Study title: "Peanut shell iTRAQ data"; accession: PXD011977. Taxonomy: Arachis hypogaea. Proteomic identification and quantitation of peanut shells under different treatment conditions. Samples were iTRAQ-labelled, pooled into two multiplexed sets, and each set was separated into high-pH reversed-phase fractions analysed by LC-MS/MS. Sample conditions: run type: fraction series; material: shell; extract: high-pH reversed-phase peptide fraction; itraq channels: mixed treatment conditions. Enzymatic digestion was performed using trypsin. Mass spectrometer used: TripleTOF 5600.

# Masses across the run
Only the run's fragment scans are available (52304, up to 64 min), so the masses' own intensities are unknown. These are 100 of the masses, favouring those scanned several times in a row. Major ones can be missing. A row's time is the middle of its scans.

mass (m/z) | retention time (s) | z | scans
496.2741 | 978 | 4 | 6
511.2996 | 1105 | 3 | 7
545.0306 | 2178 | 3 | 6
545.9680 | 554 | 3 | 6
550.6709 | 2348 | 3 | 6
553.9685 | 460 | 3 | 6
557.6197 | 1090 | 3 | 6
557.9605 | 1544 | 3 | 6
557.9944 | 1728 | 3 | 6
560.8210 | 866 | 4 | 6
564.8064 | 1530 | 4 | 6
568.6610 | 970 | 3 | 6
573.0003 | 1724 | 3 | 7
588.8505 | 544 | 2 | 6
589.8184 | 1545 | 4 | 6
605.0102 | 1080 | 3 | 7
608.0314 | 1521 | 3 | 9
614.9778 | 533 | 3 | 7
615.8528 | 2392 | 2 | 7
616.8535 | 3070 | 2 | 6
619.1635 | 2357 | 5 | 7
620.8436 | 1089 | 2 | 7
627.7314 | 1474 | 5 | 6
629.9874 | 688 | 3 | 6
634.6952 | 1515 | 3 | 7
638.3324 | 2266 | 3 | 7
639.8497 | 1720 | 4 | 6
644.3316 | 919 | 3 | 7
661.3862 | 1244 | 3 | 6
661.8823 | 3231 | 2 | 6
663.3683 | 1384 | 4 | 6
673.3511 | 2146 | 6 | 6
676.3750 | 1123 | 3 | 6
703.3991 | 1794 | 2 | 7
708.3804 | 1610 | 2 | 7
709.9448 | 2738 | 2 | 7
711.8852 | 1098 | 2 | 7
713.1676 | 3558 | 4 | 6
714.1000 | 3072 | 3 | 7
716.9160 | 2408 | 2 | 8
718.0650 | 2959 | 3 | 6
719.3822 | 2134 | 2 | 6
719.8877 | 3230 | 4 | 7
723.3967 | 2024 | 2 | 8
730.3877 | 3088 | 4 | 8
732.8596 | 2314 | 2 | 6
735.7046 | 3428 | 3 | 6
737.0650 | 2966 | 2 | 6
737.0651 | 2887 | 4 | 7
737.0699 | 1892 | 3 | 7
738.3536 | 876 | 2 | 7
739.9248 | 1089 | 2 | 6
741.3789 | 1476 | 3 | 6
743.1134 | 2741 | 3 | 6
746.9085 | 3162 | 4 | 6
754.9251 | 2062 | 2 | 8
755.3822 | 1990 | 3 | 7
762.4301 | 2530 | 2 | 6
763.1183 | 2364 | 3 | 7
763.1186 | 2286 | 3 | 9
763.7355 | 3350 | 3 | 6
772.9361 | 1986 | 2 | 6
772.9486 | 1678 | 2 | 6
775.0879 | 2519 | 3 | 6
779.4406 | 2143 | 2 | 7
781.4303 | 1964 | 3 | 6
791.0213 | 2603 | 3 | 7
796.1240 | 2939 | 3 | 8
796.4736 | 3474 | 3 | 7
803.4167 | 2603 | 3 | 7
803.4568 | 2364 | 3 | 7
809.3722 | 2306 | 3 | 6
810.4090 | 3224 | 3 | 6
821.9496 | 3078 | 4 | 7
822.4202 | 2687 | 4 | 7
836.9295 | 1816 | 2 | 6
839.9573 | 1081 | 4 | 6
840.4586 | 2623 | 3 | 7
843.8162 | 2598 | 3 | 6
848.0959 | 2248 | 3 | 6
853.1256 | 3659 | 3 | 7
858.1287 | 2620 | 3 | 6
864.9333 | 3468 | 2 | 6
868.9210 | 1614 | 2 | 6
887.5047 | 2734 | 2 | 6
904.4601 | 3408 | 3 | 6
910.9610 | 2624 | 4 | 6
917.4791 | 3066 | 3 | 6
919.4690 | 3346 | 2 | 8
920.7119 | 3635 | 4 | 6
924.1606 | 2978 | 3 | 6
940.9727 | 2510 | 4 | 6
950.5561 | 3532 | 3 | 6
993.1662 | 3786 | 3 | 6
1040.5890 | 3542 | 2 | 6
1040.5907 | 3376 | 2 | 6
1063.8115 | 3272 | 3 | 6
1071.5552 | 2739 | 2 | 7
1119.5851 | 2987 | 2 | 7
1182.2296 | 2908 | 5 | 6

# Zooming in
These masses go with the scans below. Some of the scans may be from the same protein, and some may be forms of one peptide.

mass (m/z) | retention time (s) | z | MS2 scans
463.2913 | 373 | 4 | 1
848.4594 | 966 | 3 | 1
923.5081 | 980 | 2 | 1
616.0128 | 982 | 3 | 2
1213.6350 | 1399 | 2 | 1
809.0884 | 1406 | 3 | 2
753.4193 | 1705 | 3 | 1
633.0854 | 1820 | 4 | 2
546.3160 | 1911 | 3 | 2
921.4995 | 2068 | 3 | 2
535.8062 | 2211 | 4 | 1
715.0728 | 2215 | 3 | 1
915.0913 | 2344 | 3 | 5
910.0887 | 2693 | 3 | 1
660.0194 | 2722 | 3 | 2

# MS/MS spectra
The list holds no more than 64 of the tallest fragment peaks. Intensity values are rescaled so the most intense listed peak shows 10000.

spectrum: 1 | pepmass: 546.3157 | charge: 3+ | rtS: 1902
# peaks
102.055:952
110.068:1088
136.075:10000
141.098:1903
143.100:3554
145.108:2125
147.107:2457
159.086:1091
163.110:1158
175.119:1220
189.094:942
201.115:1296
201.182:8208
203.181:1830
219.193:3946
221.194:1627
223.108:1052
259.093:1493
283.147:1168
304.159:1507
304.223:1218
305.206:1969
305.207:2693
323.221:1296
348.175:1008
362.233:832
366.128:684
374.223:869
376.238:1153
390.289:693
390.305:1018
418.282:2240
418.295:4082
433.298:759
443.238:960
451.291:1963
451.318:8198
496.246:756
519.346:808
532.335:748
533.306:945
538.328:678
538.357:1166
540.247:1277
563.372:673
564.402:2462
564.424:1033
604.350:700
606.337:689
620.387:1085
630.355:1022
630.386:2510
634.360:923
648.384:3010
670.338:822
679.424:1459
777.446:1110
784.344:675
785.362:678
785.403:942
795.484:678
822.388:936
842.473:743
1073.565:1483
Fragment annotation: 451.32 y1 +K(+304.21), 564.40 y2 +I, 679.42 y3 +D, 418.30 b1 +(+304.21)-I, 648.38 b3 +ET, 777.45 b4-18, 390.31 a1, 519.35 a2, 620.39 a3, 102.06 Imm-E, 136.08 Imm-Y
Interpretation: (+304.21)-IETFYDIK(+304.21) (0.99)

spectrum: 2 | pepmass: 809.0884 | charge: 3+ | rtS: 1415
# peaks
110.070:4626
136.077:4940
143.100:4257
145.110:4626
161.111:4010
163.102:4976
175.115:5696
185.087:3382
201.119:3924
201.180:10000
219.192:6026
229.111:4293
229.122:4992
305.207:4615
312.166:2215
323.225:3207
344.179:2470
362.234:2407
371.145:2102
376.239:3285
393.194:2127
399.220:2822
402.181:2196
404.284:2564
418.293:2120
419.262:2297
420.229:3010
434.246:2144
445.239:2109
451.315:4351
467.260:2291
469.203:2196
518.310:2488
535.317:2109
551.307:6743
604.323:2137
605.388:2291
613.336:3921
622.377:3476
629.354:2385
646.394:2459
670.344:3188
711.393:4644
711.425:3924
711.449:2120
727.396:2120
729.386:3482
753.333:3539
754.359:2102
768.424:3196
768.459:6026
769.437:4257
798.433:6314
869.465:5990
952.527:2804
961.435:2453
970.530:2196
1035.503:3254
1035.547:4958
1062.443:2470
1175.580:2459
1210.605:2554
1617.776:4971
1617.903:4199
Fragment annotation: 711.43 y7, 768.42 y8 +G, 727.40 b4, 798.43 b5 +A, 869.47 b6 +A, 970.53 b7 +T, 535.32 b2-18
Interpretation: (+304.21)-FTSSAATTATDADIGPPGVVSR (0.90)

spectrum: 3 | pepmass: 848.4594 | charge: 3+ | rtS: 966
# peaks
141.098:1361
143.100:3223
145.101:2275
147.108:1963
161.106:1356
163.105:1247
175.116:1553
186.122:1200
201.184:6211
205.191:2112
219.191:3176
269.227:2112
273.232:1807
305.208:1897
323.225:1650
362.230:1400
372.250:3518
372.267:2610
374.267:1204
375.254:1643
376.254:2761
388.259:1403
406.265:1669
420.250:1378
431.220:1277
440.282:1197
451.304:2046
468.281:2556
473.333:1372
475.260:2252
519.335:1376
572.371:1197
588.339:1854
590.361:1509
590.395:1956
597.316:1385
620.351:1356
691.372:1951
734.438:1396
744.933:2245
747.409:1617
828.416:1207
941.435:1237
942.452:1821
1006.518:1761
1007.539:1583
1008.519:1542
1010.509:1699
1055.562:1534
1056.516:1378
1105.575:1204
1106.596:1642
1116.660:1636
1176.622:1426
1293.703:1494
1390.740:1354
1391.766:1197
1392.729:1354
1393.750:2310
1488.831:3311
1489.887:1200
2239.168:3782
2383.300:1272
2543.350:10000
Fragment annotation: 734.44 y4, 1488.83 y10, 744.93 y10(2+), 468.28 b1 +(+304.21)-Y, 597.32 b2 +E, 828.42 b5 +SGS, 942.45 b6 +N, 620.35 y3-17, 440.28 a1
Interpretation: (+304.21)-YESGSNLPIYPQRPGEK(+304.21) (0.90)

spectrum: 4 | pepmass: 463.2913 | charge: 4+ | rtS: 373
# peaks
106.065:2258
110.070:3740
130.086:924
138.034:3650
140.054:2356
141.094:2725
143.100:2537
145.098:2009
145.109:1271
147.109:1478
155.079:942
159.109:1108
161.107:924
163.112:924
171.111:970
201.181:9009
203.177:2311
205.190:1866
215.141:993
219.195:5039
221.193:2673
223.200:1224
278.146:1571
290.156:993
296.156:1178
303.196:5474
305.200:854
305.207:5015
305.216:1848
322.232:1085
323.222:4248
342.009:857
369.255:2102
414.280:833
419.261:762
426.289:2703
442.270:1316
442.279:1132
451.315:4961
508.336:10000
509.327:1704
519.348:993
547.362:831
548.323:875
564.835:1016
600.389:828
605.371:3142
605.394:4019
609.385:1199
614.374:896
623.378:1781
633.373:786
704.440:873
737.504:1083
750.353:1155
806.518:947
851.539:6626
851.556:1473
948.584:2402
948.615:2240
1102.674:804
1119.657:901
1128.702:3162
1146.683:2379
Fragment annotation: no assignments
Interpretation: unknown

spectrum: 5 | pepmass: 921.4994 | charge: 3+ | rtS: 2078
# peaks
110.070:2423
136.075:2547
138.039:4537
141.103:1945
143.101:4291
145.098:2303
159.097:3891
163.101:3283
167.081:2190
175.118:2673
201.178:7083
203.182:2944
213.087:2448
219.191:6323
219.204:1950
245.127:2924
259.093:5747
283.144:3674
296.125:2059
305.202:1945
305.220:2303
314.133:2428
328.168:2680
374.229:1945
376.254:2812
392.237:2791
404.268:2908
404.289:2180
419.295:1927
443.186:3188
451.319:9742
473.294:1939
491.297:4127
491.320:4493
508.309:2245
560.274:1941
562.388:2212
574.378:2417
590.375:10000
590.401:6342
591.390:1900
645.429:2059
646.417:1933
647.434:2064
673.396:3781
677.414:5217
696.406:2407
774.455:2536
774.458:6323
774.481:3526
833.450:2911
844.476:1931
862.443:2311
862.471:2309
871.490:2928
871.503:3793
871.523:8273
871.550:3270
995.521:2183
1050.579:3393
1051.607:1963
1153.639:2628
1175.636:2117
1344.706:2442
Fragment annotation: 451.32 y1 +K(+304.21), 677.41 y3 +PE, 774.46 y4 +P, 871.52 y5 +P, 1153.64 y8 +PAN, 392.24 b1 +(+304.21)-S, 491.32 b2 +V, 590.38 b3 +V, 1050.58 b7, 473.29 b2-18, 562.39 a3, 296.13 int. SEP-18, 314.13 int. SEP, 560.27 int. PFTVD
Interpretation: (+304.21)-SVVPFSEPFTVDPANPPPEK(+304.21) (0.90)

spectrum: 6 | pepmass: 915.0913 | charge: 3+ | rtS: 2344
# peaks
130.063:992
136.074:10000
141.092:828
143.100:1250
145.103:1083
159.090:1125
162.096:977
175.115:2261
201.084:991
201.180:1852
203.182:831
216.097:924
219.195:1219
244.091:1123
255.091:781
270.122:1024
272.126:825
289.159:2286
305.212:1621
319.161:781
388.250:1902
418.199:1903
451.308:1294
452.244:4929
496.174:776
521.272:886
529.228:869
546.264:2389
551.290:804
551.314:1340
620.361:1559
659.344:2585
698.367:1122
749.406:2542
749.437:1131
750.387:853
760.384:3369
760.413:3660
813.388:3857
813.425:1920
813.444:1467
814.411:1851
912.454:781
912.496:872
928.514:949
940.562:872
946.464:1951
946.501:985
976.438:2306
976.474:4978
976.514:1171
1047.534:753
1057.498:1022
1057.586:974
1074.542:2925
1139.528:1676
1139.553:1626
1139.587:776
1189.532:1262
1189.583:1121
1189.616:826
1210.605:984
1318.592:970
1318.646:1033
Fragment annotation: 175.12 y1 +R, 289.16 y2 +N, 418.20 y3 +E, 546.26 y4 +Q, 659.34 y5 +L, 760.38 y6 +T, 946.46 y7 +W, 1074.54 y8 +Q, 1189.58 y9 +D, 1318.59 y10 +E, 452.24 b1 +(+304.21)-M(+15.99), 551.31 b2 +V, 698.37 b3 +F, 813.43 b4 +D, 976.47 b5 +Y, 1139.53 b6 +Y, 529.23 y4-17, 1057.50 y8-17, 749.41 b4-64, 201.08 int. AE, 216.10 int. ASG, 244.09 int. DQ, 136.07 Imm-Y, 159.09 Imm-W, 305.21 whole tag
Interpretation: (+304.21)-M(+15.99)VFDYYASGAEDQWTLQENR (0.99)

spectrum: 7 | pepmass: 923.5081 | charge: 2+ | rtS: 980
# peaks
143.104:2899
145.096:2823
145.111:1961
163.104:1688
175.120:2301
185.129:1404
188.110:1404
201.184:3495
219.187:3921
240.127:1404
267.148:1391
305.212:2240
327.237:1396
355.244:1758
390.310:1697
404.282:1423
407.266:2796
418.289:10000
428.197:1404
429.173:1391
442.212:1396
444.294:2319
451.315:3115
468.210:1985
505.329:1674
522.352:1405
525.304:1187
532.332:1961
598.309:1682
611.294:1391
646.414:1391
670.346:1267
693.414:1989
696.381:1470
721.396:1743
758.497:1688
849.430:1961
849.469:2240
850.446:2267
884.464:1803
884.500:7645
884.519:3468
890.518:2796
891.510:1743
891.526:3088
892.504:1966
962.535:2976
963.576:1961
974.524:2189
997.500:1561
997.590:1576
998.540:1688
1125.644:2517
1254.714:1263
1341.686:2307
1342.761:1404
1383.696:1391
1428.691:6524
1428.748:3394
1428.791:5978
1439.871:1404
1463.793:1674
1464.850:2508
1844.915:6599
Fragment annotation: 175.12 y1 +R, 444.29 y4 +GIV, 884.50 y8, 997.59 y9 +L, 1125.64 y10 +Q, 1341.69 y12 +SE, 1428.75 y13 +S, 418.29 b1 +(+304.21)-I, 505.33 b2 +S, 721.40 b4 +SE, 849.47 b5 +Q, 962.54 b6 +L, 693.41 a4, 305.21 whole tag
Interpretation: (+304.21)-ISSEQLPSQQGIVR (0.90)

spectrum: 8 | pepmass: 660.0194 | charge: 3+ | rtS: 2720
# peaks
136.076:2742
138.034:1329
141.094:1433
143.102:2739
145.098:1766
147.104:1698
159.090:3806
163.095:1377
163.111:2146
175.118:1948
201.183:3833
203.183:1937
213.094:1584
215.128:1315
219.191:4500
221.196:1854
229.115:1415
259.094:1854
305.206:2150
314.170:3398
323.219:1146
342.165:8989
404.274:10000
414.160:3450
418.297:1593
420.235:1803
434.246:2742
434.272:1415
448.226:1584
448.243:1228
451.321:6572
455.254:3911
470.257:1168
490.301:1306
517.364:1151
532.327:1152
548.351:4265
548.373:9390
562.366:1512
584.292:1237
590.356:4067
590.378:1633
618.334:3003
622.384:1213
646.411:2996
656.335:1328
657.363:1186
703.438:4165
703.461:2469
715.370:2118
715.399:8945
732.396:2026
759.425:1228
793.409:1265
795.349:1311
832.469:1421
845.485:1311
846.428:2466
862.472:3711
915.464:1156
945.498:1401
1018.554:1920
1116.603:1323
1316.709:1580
Fragment annotation: 175.12 y1 +R, 448.23 y4 +AMA, 618.33 y6 +GL, 715.40 y7 +P, 862.47 y8 +F, 404.27 b1 +(+304.21)-V, 590.36 b2 +W, 703.44 b3 +L, 1116.60 b7, 562.37 a2, 414.16 int. PNSD, 159.09 Imm-W
Interpretation: (+304.21)-VWLPNSDFPGLAMAR (0.99)

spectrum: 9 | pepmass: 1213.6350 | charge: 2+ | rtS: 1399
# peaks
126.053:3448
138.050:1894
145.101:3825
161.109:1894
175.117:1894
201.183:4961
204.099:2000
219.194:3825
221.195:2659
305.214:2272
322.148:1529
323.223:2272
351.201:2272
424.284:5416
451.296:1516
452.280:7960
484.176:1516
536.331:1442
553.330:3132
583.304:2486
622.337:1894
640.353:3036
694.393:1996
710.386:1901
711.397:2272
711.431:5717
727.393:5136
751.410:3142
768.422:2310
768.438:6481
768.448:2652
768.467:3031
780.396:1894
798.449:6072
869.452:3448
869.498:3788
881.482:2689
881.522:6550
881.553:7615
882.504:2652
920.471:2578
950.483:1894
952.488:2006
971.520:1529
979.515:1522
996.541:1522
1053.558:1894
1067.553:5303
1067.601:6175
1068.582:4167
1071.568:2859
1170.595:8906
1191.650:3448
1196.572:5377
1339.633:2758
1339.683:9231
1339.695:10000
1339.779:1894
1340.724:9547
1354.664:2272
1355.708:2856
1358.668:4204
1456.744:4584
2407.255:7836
Fragment annotation: 175.12 y1 +R, 768.44 y8, 881.52 y9 +I, 996.54 y10 +D, 1067.60 y11 +A, 452.28 b1 +(+304.21)-F, 553.33 b2 +T, 640.35 b3 +S, 727.39 b4 +S, 869.45 b6 +AA, 1071.57 b8 +TT, 1358.67 b11 +ATD, 694.39 y7-17, 751.41 y8-17, 979.52 y10-17, 583.30 y12-17(2+), 952.49 b7-18, 1053.56 b8-18, 424.28 a1, 351.20 int. PPGV, 305.21 whole tag
Interpretation: (+304.21)-FTSSAATTATDADIGPPGVVSR as its M+1 isotope (0.99)

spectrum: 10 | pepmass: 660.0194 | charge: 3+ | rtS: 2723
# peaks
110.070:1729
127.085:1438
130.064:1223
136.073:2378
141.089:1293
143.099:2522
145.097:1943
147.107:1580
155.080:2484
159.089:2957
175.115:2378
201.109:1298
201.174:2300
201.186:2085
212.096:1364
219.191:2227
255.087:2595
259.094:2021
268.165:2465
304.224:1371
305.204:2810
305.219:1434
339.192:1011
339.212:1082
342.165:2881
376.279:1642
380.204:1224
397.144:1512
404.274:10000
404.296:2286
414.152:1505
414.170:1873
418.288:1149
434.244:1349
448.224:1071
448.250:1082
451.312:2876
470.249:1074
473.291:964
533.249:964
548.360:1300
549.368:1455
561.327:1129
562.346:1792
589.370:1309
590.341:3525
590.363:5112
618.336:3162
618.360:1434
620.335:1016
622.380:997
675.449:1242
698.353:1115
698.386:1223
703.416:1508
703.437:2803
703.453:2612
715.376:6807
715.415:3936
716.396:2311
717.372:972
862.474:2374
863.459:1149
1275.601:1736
The same precursor as scan 8 and at about the same time. Shared peaks include scan 8's b1, b2, b3, y1, y4, y6 and y8.
Fragment annotation: 175.12 y1 +R, 448.22 y4 +AMA, 561.33 y5 +L, 618.34 y6 +G, 715.38 y7 +P, 862.47 y8 +F, 1275.60 y12, 404.27 b1 +(+304.21)-V, 590.36 b2 +W, 703.44 b3 +L, 698.35 y7-17, 376.28 a1, 675.45 a3, 268.17 int. PGL, 159.09 Imm-W
Interpretation: (+304.21)-VWLPNSDFPGLAMAR (0.90)

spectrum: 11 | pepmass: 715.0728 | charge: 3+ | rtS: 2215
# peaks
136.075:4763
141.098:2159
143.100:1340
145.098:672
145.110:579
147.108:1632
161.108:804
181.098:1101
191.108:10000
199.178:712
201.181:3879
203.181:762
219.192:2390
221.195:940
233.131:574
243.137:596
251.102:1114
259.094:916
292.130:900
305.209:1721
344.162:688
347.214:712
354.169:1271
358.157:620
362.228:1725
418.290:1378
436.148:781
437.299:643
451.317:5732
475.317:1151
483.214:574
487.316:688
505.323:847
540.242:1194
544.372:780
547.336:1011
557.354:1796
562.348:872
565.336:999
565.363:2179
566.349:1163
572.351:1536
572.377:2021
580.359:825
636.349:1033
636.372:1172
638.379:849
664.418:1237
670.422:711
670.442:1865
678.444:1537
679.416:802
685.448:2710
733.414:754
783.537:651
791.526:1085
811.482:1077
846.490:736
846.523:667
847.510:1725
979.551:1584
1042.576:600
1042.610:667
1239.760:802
Fragment annotation: 451.32 y1 +K(+304.21), 979.55 y6, 418.29 b1 +(+304.21)-I, 505.32 b2 +S, 636.37 b3 +M, 733.41 b4 +P, 846.49 b5 +I, 562.35 y2-17, 487.32 b2-18, 305.21 whole tag
Interpretation: (+304.21)-ISMPIMIAPTAMQK(+304.21) as its M+3 isotope (0.75); or (+304.21)-ISMPIMIAPTAMQ(+0.98)K(+304.21) as its M+2 isotope (0.15); or (+304.21)-ISMPIM(+15.99)VAPTAMQK(+304.21) as its M+1 isotope (0.05)

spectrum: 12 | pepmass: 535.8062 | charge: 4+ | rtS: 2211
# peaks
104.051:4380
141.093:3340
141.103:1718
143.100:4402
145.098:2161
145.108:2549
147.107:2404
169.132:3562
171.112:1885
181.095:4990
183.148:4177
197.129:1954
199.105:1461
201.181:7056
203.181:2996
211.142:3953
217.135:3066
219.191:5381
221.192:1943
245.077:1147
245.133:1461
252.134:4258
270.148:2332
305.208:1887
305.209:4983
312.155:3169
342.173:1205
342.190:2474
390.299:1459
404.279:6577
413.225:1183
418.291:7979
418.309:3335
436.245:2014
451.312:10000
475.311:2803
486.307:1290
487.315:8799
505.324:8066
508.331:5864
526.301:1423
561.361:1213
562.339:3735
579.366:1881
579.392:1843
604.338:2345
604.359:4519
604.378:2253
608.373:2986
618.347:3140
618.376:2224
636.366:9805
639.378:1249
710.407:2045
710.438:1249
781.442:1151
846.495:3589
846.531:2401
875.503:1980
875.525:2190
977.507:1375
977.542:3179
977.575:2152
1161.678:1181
Fragment annotation: 451.31 y1 +K(+304.21), 579.37 y2 +Q, 710.41 y3 +M, 781.44 y4 +A, 418.29 b1 +(+304.21)-I, 505.32 b2 +S, 636.37 b3 +M, 846.50 b5 +PI, 977.54 b6 +M, 561.36 y2-18, 562.34 y2-17, 487.32 b2-18, 618.35 b3-18, 390.30 a1, 608.37 a3, 526.30 int. PIMIA, 104.05 Imm-M, 305.21 whole tag
Interpretation: (+304.21)-ISMPIMIAPTAMQK(+304.21) (0.99)

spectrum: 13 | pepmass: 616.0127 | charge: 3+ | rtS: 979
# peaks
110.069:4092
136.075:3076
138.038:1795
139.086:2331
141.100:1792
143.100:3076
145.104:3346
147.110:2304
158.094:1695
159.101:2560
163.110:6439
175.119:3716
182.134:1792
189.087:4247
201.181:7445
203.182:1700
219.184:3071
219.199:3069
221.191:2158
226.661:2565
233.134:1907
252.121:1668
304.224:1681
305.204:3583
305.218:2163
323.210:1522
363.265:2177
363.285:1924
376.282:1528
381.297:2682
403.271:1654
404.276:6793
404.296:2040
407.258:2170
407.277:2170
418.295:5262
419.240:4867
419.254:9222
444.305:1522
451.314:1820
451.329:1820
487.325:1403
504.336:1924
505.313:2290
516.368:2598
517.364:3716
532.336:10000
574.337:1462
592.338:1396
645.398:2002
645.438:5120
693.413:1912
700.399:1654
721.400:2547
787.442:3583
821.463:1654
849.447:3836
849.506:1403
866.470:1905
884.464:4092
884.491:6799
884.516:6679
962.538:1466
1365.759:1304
Same neutral mass as scan 7, at another charge and at about the same time. Recurring here: that scan's b1, b4, b6, y1 and y8.
Fragment annotation: 175.12 y1 +R, 700.40 y6, 787.44 y7 +S, 884.49 y8 +P, 418.30 b1 +(+304.21)-I, 721.40 b4 +SSE, 849.45 b5 +Q, 962.54 b6 +L, 158.09 y1-17, 866.47 y8-18, 487.33 b2-18, 821.46 a5
Interpretation: (+304.21)-ISSEQLPSQQGIVR (0.99)

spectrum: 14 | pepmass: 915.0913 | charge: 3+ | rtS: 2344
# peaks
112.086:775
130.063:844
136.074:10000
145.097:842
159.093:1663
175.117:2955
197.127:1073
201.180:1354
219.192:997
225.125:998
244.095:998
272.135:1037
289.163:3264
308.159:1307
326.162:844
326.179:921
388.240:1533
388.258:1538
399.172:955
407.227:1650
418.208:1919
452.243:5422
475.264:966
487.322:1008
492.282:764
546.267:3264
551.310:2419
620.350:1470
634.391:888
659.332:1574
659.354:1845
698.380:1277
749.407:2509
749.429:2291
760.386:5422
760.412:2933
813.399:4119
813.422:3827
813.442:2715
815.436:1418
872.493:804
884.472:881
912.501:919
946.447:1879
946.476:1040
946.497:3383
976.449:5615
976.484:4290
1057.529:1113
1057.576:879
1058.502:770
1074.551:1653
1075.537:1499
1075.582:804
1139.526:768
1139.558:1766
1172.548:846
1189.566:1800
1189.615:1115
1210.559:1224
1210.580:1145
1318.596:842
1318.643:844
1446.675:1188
Same precursor as scan 6 and at about the same time. Recurring here: scan 6's y3, y4, y5, y6, y7, y8, y9 and y10.
Fragment annotation: 175.12 y1 +R, 289.16 y2 +N, 418.21 y3 +E, 546.27 y4 +Q, 659.35 y5 +L, 760.39 y6 +T, 946.48 y7 +W, 1074.55 y8 +Q, 1189.57 y9 +D, 1318.60 y10 +E, 1446.68 y12 +GA, 452.24 b1 +(+304.21)-M(+15.99), 551.31 b2 +V, 698.38 b3 +F, 813.42 b4 +D, 976.48 b5 +Y, 1139.53 b6 +Y, 1210.58 b7 +A, 272.14 y2-17, 1172.55 y9-17, 487.32 b2-64, 634.39 b3-64, 1075.54 b6-64, 244.10 int. DQ, 112.09 Imm-R-17, 136.07 Imm-Y, 159.09 Imm-W
Interpretation: (+304.21)-M(+15.99)VFDYYASGAEDQWTLQENR (0.99)

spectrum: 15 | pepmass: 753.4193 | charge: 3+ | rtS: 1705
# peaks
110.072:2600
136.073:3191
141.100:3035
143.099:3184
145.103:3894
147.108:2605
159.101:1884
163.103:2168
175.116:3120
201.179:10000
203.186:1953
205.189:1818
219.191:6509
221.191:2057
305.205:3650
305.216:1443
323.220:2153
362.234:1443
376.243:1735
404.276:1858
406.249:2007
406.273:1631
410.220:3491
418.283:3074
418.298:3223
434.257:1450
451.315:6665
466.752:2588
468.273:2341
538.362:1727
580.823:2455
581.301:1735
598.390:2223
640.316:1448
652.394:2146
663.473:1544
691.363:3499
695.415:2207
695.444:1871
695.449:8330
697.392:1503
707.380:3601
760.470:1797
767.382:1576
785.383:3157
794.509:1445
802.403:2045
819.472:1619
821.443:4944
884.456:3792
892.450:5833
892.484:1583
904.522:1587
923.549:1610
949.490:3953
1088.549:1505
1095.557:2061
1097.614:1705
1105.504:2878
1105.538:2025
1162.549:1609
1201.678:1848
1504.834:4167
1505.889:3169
Fragment annotation: 451.32 y1 +K(+304.21), 598.39 y2 +F, 695.44 y3 +P, 794.51 y4 +V, 923.55 y5 +E, 707.38 b4, 821.44 b5 +N, 892.48 b6 +A, 949.49 b7 +G, 1105.54 b9-18
Interpretation: (+304.21)-TSVDNAGSSVLEVPFK(+304.21) (0.99)

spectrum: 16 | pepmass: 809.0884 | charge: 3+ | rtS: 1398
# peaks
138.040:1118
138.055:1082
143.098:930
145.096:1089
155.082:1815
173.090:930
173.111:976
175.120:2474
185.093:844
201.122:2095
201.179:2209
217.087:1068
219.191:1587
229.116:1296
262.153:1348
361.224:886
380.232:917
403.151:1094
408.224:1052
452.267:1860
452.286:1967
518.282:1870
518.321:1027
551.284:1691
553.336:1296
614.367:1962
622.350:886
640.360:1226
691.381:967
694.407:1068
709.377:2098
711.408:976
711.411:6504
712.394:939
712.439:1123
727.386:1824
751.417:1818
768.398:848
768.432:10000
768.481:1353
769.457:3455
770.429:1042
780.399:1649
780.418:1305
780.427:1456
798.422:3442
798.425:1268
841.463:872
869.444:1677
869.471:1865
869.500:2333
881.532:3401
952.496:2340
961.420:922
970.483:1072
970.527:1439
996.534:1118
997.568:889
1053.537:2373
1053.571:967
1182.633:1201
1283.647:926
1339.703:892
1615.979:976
The same precursor as scan 2 and at about the same time. Recurring here: scan 2's b4, b5, b6, b7, y7 and y8.
Fragment annotation: 175.12 y1 +R, 262.15 y2 +S, 361.22 y3 +V, 614.37 y6 +PGV, 711.41 y7 +P, 768.43 y8 +G, 881.53 y9 +I, 996.53 y10 +D, 1182.63 y12 +DA, 1283.65 y13 +T, 452.29 b1 +(+304.21)-F, 553.34 b2 +T, 640.36 b3 +S, 727.39 b4 +S, 798.43 b5 +A, 869.47 b6 +A, 970.53 b7 +T, 694.41 y7-17, 751.42 y8-17, 622.35 b3-18, 709.38 b4-18, 780.42 b5-18, 952.50 b7-18, 1053.54 b8-18, 155.08 int. GP, 403.15 int. TDAD
Interpretation: (+304.21)-FTSSAATTATDADIGPPGVVSR (0.99)

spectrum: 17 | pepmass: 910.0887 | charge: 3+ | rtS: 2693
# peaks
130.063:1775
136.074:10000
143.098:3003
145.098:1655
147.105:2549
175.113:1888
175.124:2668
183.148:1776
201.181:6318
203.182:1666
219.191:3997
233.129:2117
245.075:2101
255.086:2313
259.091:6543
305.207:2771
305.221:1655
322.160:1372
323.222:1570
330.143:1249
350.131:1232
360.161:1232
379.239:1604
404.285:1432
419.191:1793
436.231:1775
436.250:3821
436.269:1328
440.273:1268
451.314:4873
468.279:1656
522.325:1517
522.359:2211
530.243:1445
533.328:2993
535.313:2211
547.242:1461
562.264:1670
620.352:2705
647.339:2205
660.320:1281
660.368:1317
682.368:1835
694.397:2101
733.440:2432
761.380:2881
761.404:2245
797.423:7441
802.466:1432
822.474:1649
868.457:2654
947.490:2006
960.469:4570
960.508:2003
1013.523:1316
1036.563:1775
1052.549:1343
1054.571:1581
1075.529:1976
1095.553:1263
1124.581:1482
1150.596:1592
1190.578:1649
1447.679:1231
Fragment annotation: 419.19 y3 +EN(+0.98)R, 547.24 y4 +Q, 660.32 y5 +L, 761.38 y6 +T, 1075.53 y8 +QW, 436.25 b1 +(+304.21)-M, 535.31 b2 +V, 797.42 b4 +FD, 960.47 b5 +Y, 322.16 y5-17(2+), 136.07 Imm-Y
Interpretation: (+304.21)-MVFDYYASGAEDQWTLQEN(+0.98)R (0.80); or (+304.21)-MVFDYYASGAEDQWTLQ(+0.98)ENR (0.05)
The doubt is over which residue is modified.

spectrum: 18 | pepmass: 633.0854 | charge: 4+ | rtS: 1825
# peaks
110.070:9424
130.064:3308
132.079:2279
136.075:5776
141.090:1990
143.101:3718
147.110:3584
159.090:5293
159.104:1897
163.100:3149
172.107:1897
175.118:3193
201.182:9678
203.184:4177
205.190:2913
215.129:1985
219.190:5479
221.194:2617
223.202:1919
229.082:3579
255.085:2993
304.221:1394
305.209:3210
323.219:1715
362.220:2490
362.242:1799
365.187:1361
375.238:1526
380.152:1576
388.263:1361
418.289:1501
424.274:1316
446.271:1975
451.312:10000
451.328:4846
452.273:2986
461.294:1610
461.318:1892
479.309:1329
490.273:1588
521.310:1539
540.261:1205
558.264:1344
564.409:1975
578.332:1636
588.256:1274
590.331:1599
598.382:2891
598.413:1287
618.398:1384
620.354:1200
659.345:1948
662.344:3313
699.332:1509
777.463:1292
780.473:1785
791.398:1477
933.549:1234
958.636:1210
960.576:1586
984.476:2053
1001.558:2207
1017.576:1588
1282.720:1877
Fragment annotation: 175.12 y1 +R, 375.24 y3 +LS, 446.27 y4 +A, 662.34 y6 +SE, 791.40 y7 +E, 461.29 b2 +(+304.21)-GV, 1017.58 b7, 1282.72 b9 +HQ, 215.13 y4-17(2+), 110.07 Imm-H, 305.21 whole tag
Interpretation: (+304.21)-GVESVLQHQLSQQESEALSR (0.90)

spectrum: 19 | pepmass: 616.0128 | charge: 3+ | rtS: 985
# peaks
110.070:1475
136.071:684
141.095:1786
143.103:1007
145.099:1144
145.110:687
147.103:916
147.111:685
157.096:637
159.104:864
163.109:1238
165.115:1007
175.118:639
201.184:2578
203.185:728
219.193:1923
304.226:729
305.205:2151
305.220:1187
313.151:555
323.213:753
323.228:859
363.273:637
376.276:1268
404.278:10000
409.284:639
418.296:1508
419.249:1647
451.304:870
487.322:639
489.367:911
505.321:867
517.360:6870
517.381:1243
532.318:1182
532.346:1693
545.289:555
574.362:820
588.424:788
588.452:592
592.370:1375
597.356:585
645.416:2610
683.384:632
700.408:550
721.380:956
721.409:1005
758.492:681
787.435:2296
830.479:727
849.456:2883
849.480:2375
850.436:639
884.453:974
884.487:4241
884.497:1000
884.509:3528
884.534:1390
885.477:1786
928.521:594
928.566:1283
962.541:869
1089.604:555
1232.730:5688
Same precursor as scan 13 and at about the same time. Recurring here: scan 13's b1, b4, b5, b6, y1, y6, y7 and y8.
Fragment annotation: 175.12 y1 +R, 700.41 y6, 787.44 y7 +S, 884.50 y8 +P, 418.30 b1 +(+304.21)-I, 505.32 b2 +S, 592.37 b3 +S, 721.41 b4 +E, 849.46 b5 +Q, 962.54 b6 +L, 683.38 y6-17, 487.32 b2-18
Interpretation: (+304.21)-ISSEQLPSQQGIVR (0.90)

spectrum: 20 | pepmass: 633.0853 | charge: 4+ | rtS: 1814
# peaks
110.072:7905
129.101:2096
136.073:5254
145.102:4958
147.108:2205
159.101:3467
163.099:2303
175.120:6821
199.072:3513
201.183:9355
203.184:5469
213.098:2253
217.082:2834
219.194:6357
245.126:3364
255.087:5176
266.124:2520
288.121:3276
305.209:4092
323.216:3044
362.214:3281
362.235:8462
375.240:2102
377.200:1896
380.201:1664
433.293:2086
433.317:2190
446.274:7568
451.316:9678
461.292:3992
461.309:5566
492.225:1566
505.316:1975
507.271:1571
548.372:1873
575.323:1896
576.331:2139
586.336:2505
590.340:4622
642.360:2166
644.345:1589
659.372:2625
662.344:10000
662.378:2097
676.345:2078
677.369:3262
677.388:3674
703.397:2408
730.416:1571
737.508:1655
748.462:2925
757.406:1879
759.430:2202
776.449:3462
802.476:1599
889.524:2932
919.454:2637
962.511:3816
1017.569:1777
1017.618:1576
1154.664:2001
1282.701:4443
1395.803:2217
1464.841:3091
Same precursor as scan 18 and at about the same time. Shared peaks include scan 18's b7, b9, y1, y3, y4 and y6.
Fragment annotation: 175.12 y1 +R, 375.24 y3 +LS, 446.27 y4 +A, 575.32 y5 +E, 662.34 y6 +S, 919.45 y8 +QE, 362.24 b1 +(+304.21)-G, 461.31 b2 +V, 590.34 b3 +E, 677.37 b4 +S, 776.45 b5 +V, 889.52 b6 +L, 1017.57 b7 +Q, 1154.66 b8 +H, 1282.70 b9 +Q, 1395.80 b10 +L, 245.13 y2-17, 644.35 y6-18, 659.37 b4-18, 288.12 int. SEA, 507.27 int. LQHQ, 110.07 Imm-H
Interpretation: (+304.21)-GVESVLQHQLSQQESEALSR (0.99)

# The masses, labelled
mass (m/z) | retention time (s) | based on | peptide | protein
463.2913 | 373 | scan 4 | unassigned | -
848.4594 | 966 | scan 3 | (+304.21)-YESGSNLPIYPQRPGEK(+304.21) | C3H1-type domain-containing protein (A0A444XZS1)
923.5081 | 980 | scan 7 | (+304.21)-ISSEQLPSQQGIVR | Transcription elongation factor spt6 (A0A444YQ51)
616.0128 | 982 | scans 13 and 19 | (+304.21)-ISSEQLPSQQGIVR | Transcription elongation factor spt6 (A0A444YQ51)
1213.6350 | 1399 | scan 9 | (+304.21)-FTSSAATTATDADIGPPGVVSR as its M+1 isotope | C3H1-type domain-containing protein (A0A444XZS1)
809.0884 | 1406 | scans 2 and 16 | (+304.21)-FTSSAATTATDADIGPPGVVSR | C3H1-type domain-containing protein (A0A444XZS1)
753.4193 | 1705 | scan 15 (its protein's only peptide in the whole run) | (+304.21)-TSVDNAGSSVLEVPFK(+304.21) | RRM domain-containing protein (A0A445D994) (rests on one peptide)
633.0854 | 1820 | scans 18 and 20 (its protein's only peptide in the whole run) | (+304.21)-GVESVLQHQLSQQESEALSR | Acyl-coenzyme A thioesterase 13 (A0A444YAQ7) (rests on one peptide)
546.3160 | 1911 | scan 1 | (+304.21)-IETFYDIK(+304.21) | Transcription elongation factor spt6 (A0A444YQ51)
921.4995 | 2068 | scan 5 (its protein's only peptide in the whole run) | (+304.21)-SVVPFSEPFTVDPANPPPEK(+304.21) | NAD(P)-binding domain-containing protein (A0A444ZRI4) (rests on one peptide)
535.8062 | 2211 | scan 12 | (+304.21)-ISMPIMIAPTAMQK(+304.21) | (S)-2-hydroxy-acid oxidase (A0A445CHH2)
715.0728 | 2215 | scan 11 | (+304.21)-ISMPIMIAPTAMQK(+304.21) as its M+3 isotope (uncertain) | (S)-2-hydroxy-acid oxidase (A0A445CHH2)
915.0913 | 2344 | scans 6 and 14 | (+304.21)-M(+15.99)VFDYYASGAEDQWTLQENR | (S)-2-hydroxy-acid oxidase (A0A445CHH2)
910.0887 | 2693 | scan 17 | (+304.21)-MVFDYYASGAEDQWTLQEN(+0.98)R (site uncertain) | (S)-2-hydroxy-acid oxidase (A0A445CHH2)
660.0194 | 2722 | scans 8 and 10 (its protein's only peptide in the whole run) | (+304.21)-VWLPNSDFPGLAMAR | PPM-type phosphatase domain-containing protein (A0A445DAF9) (rests on one peptide)

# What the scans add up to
- Scans 1, 7, 13 and 19: 2 peptides of Transcription elongation factor spt6 (Ahy_B06g083641, A0A444YQ51). These scans cover residues 862-875 and 1083-1090 of its 1647 residues.
- Scans 2, 3, 9 and 16: 2 peptides of C3H1-type domain-containing protein (Ahy_B08g090234, A0A444XZS1). These scans cover residues 37-58 and 137-153 of its 496 residues.
- Scans 6, 11, 12, 14 and 17: 2 peptides of (S)-2-hydroxy-acid oxidase (Ahy_A07g036955, A0A445CHH2). These scans cover residues 20-39 and 69-82 of its 371 residues.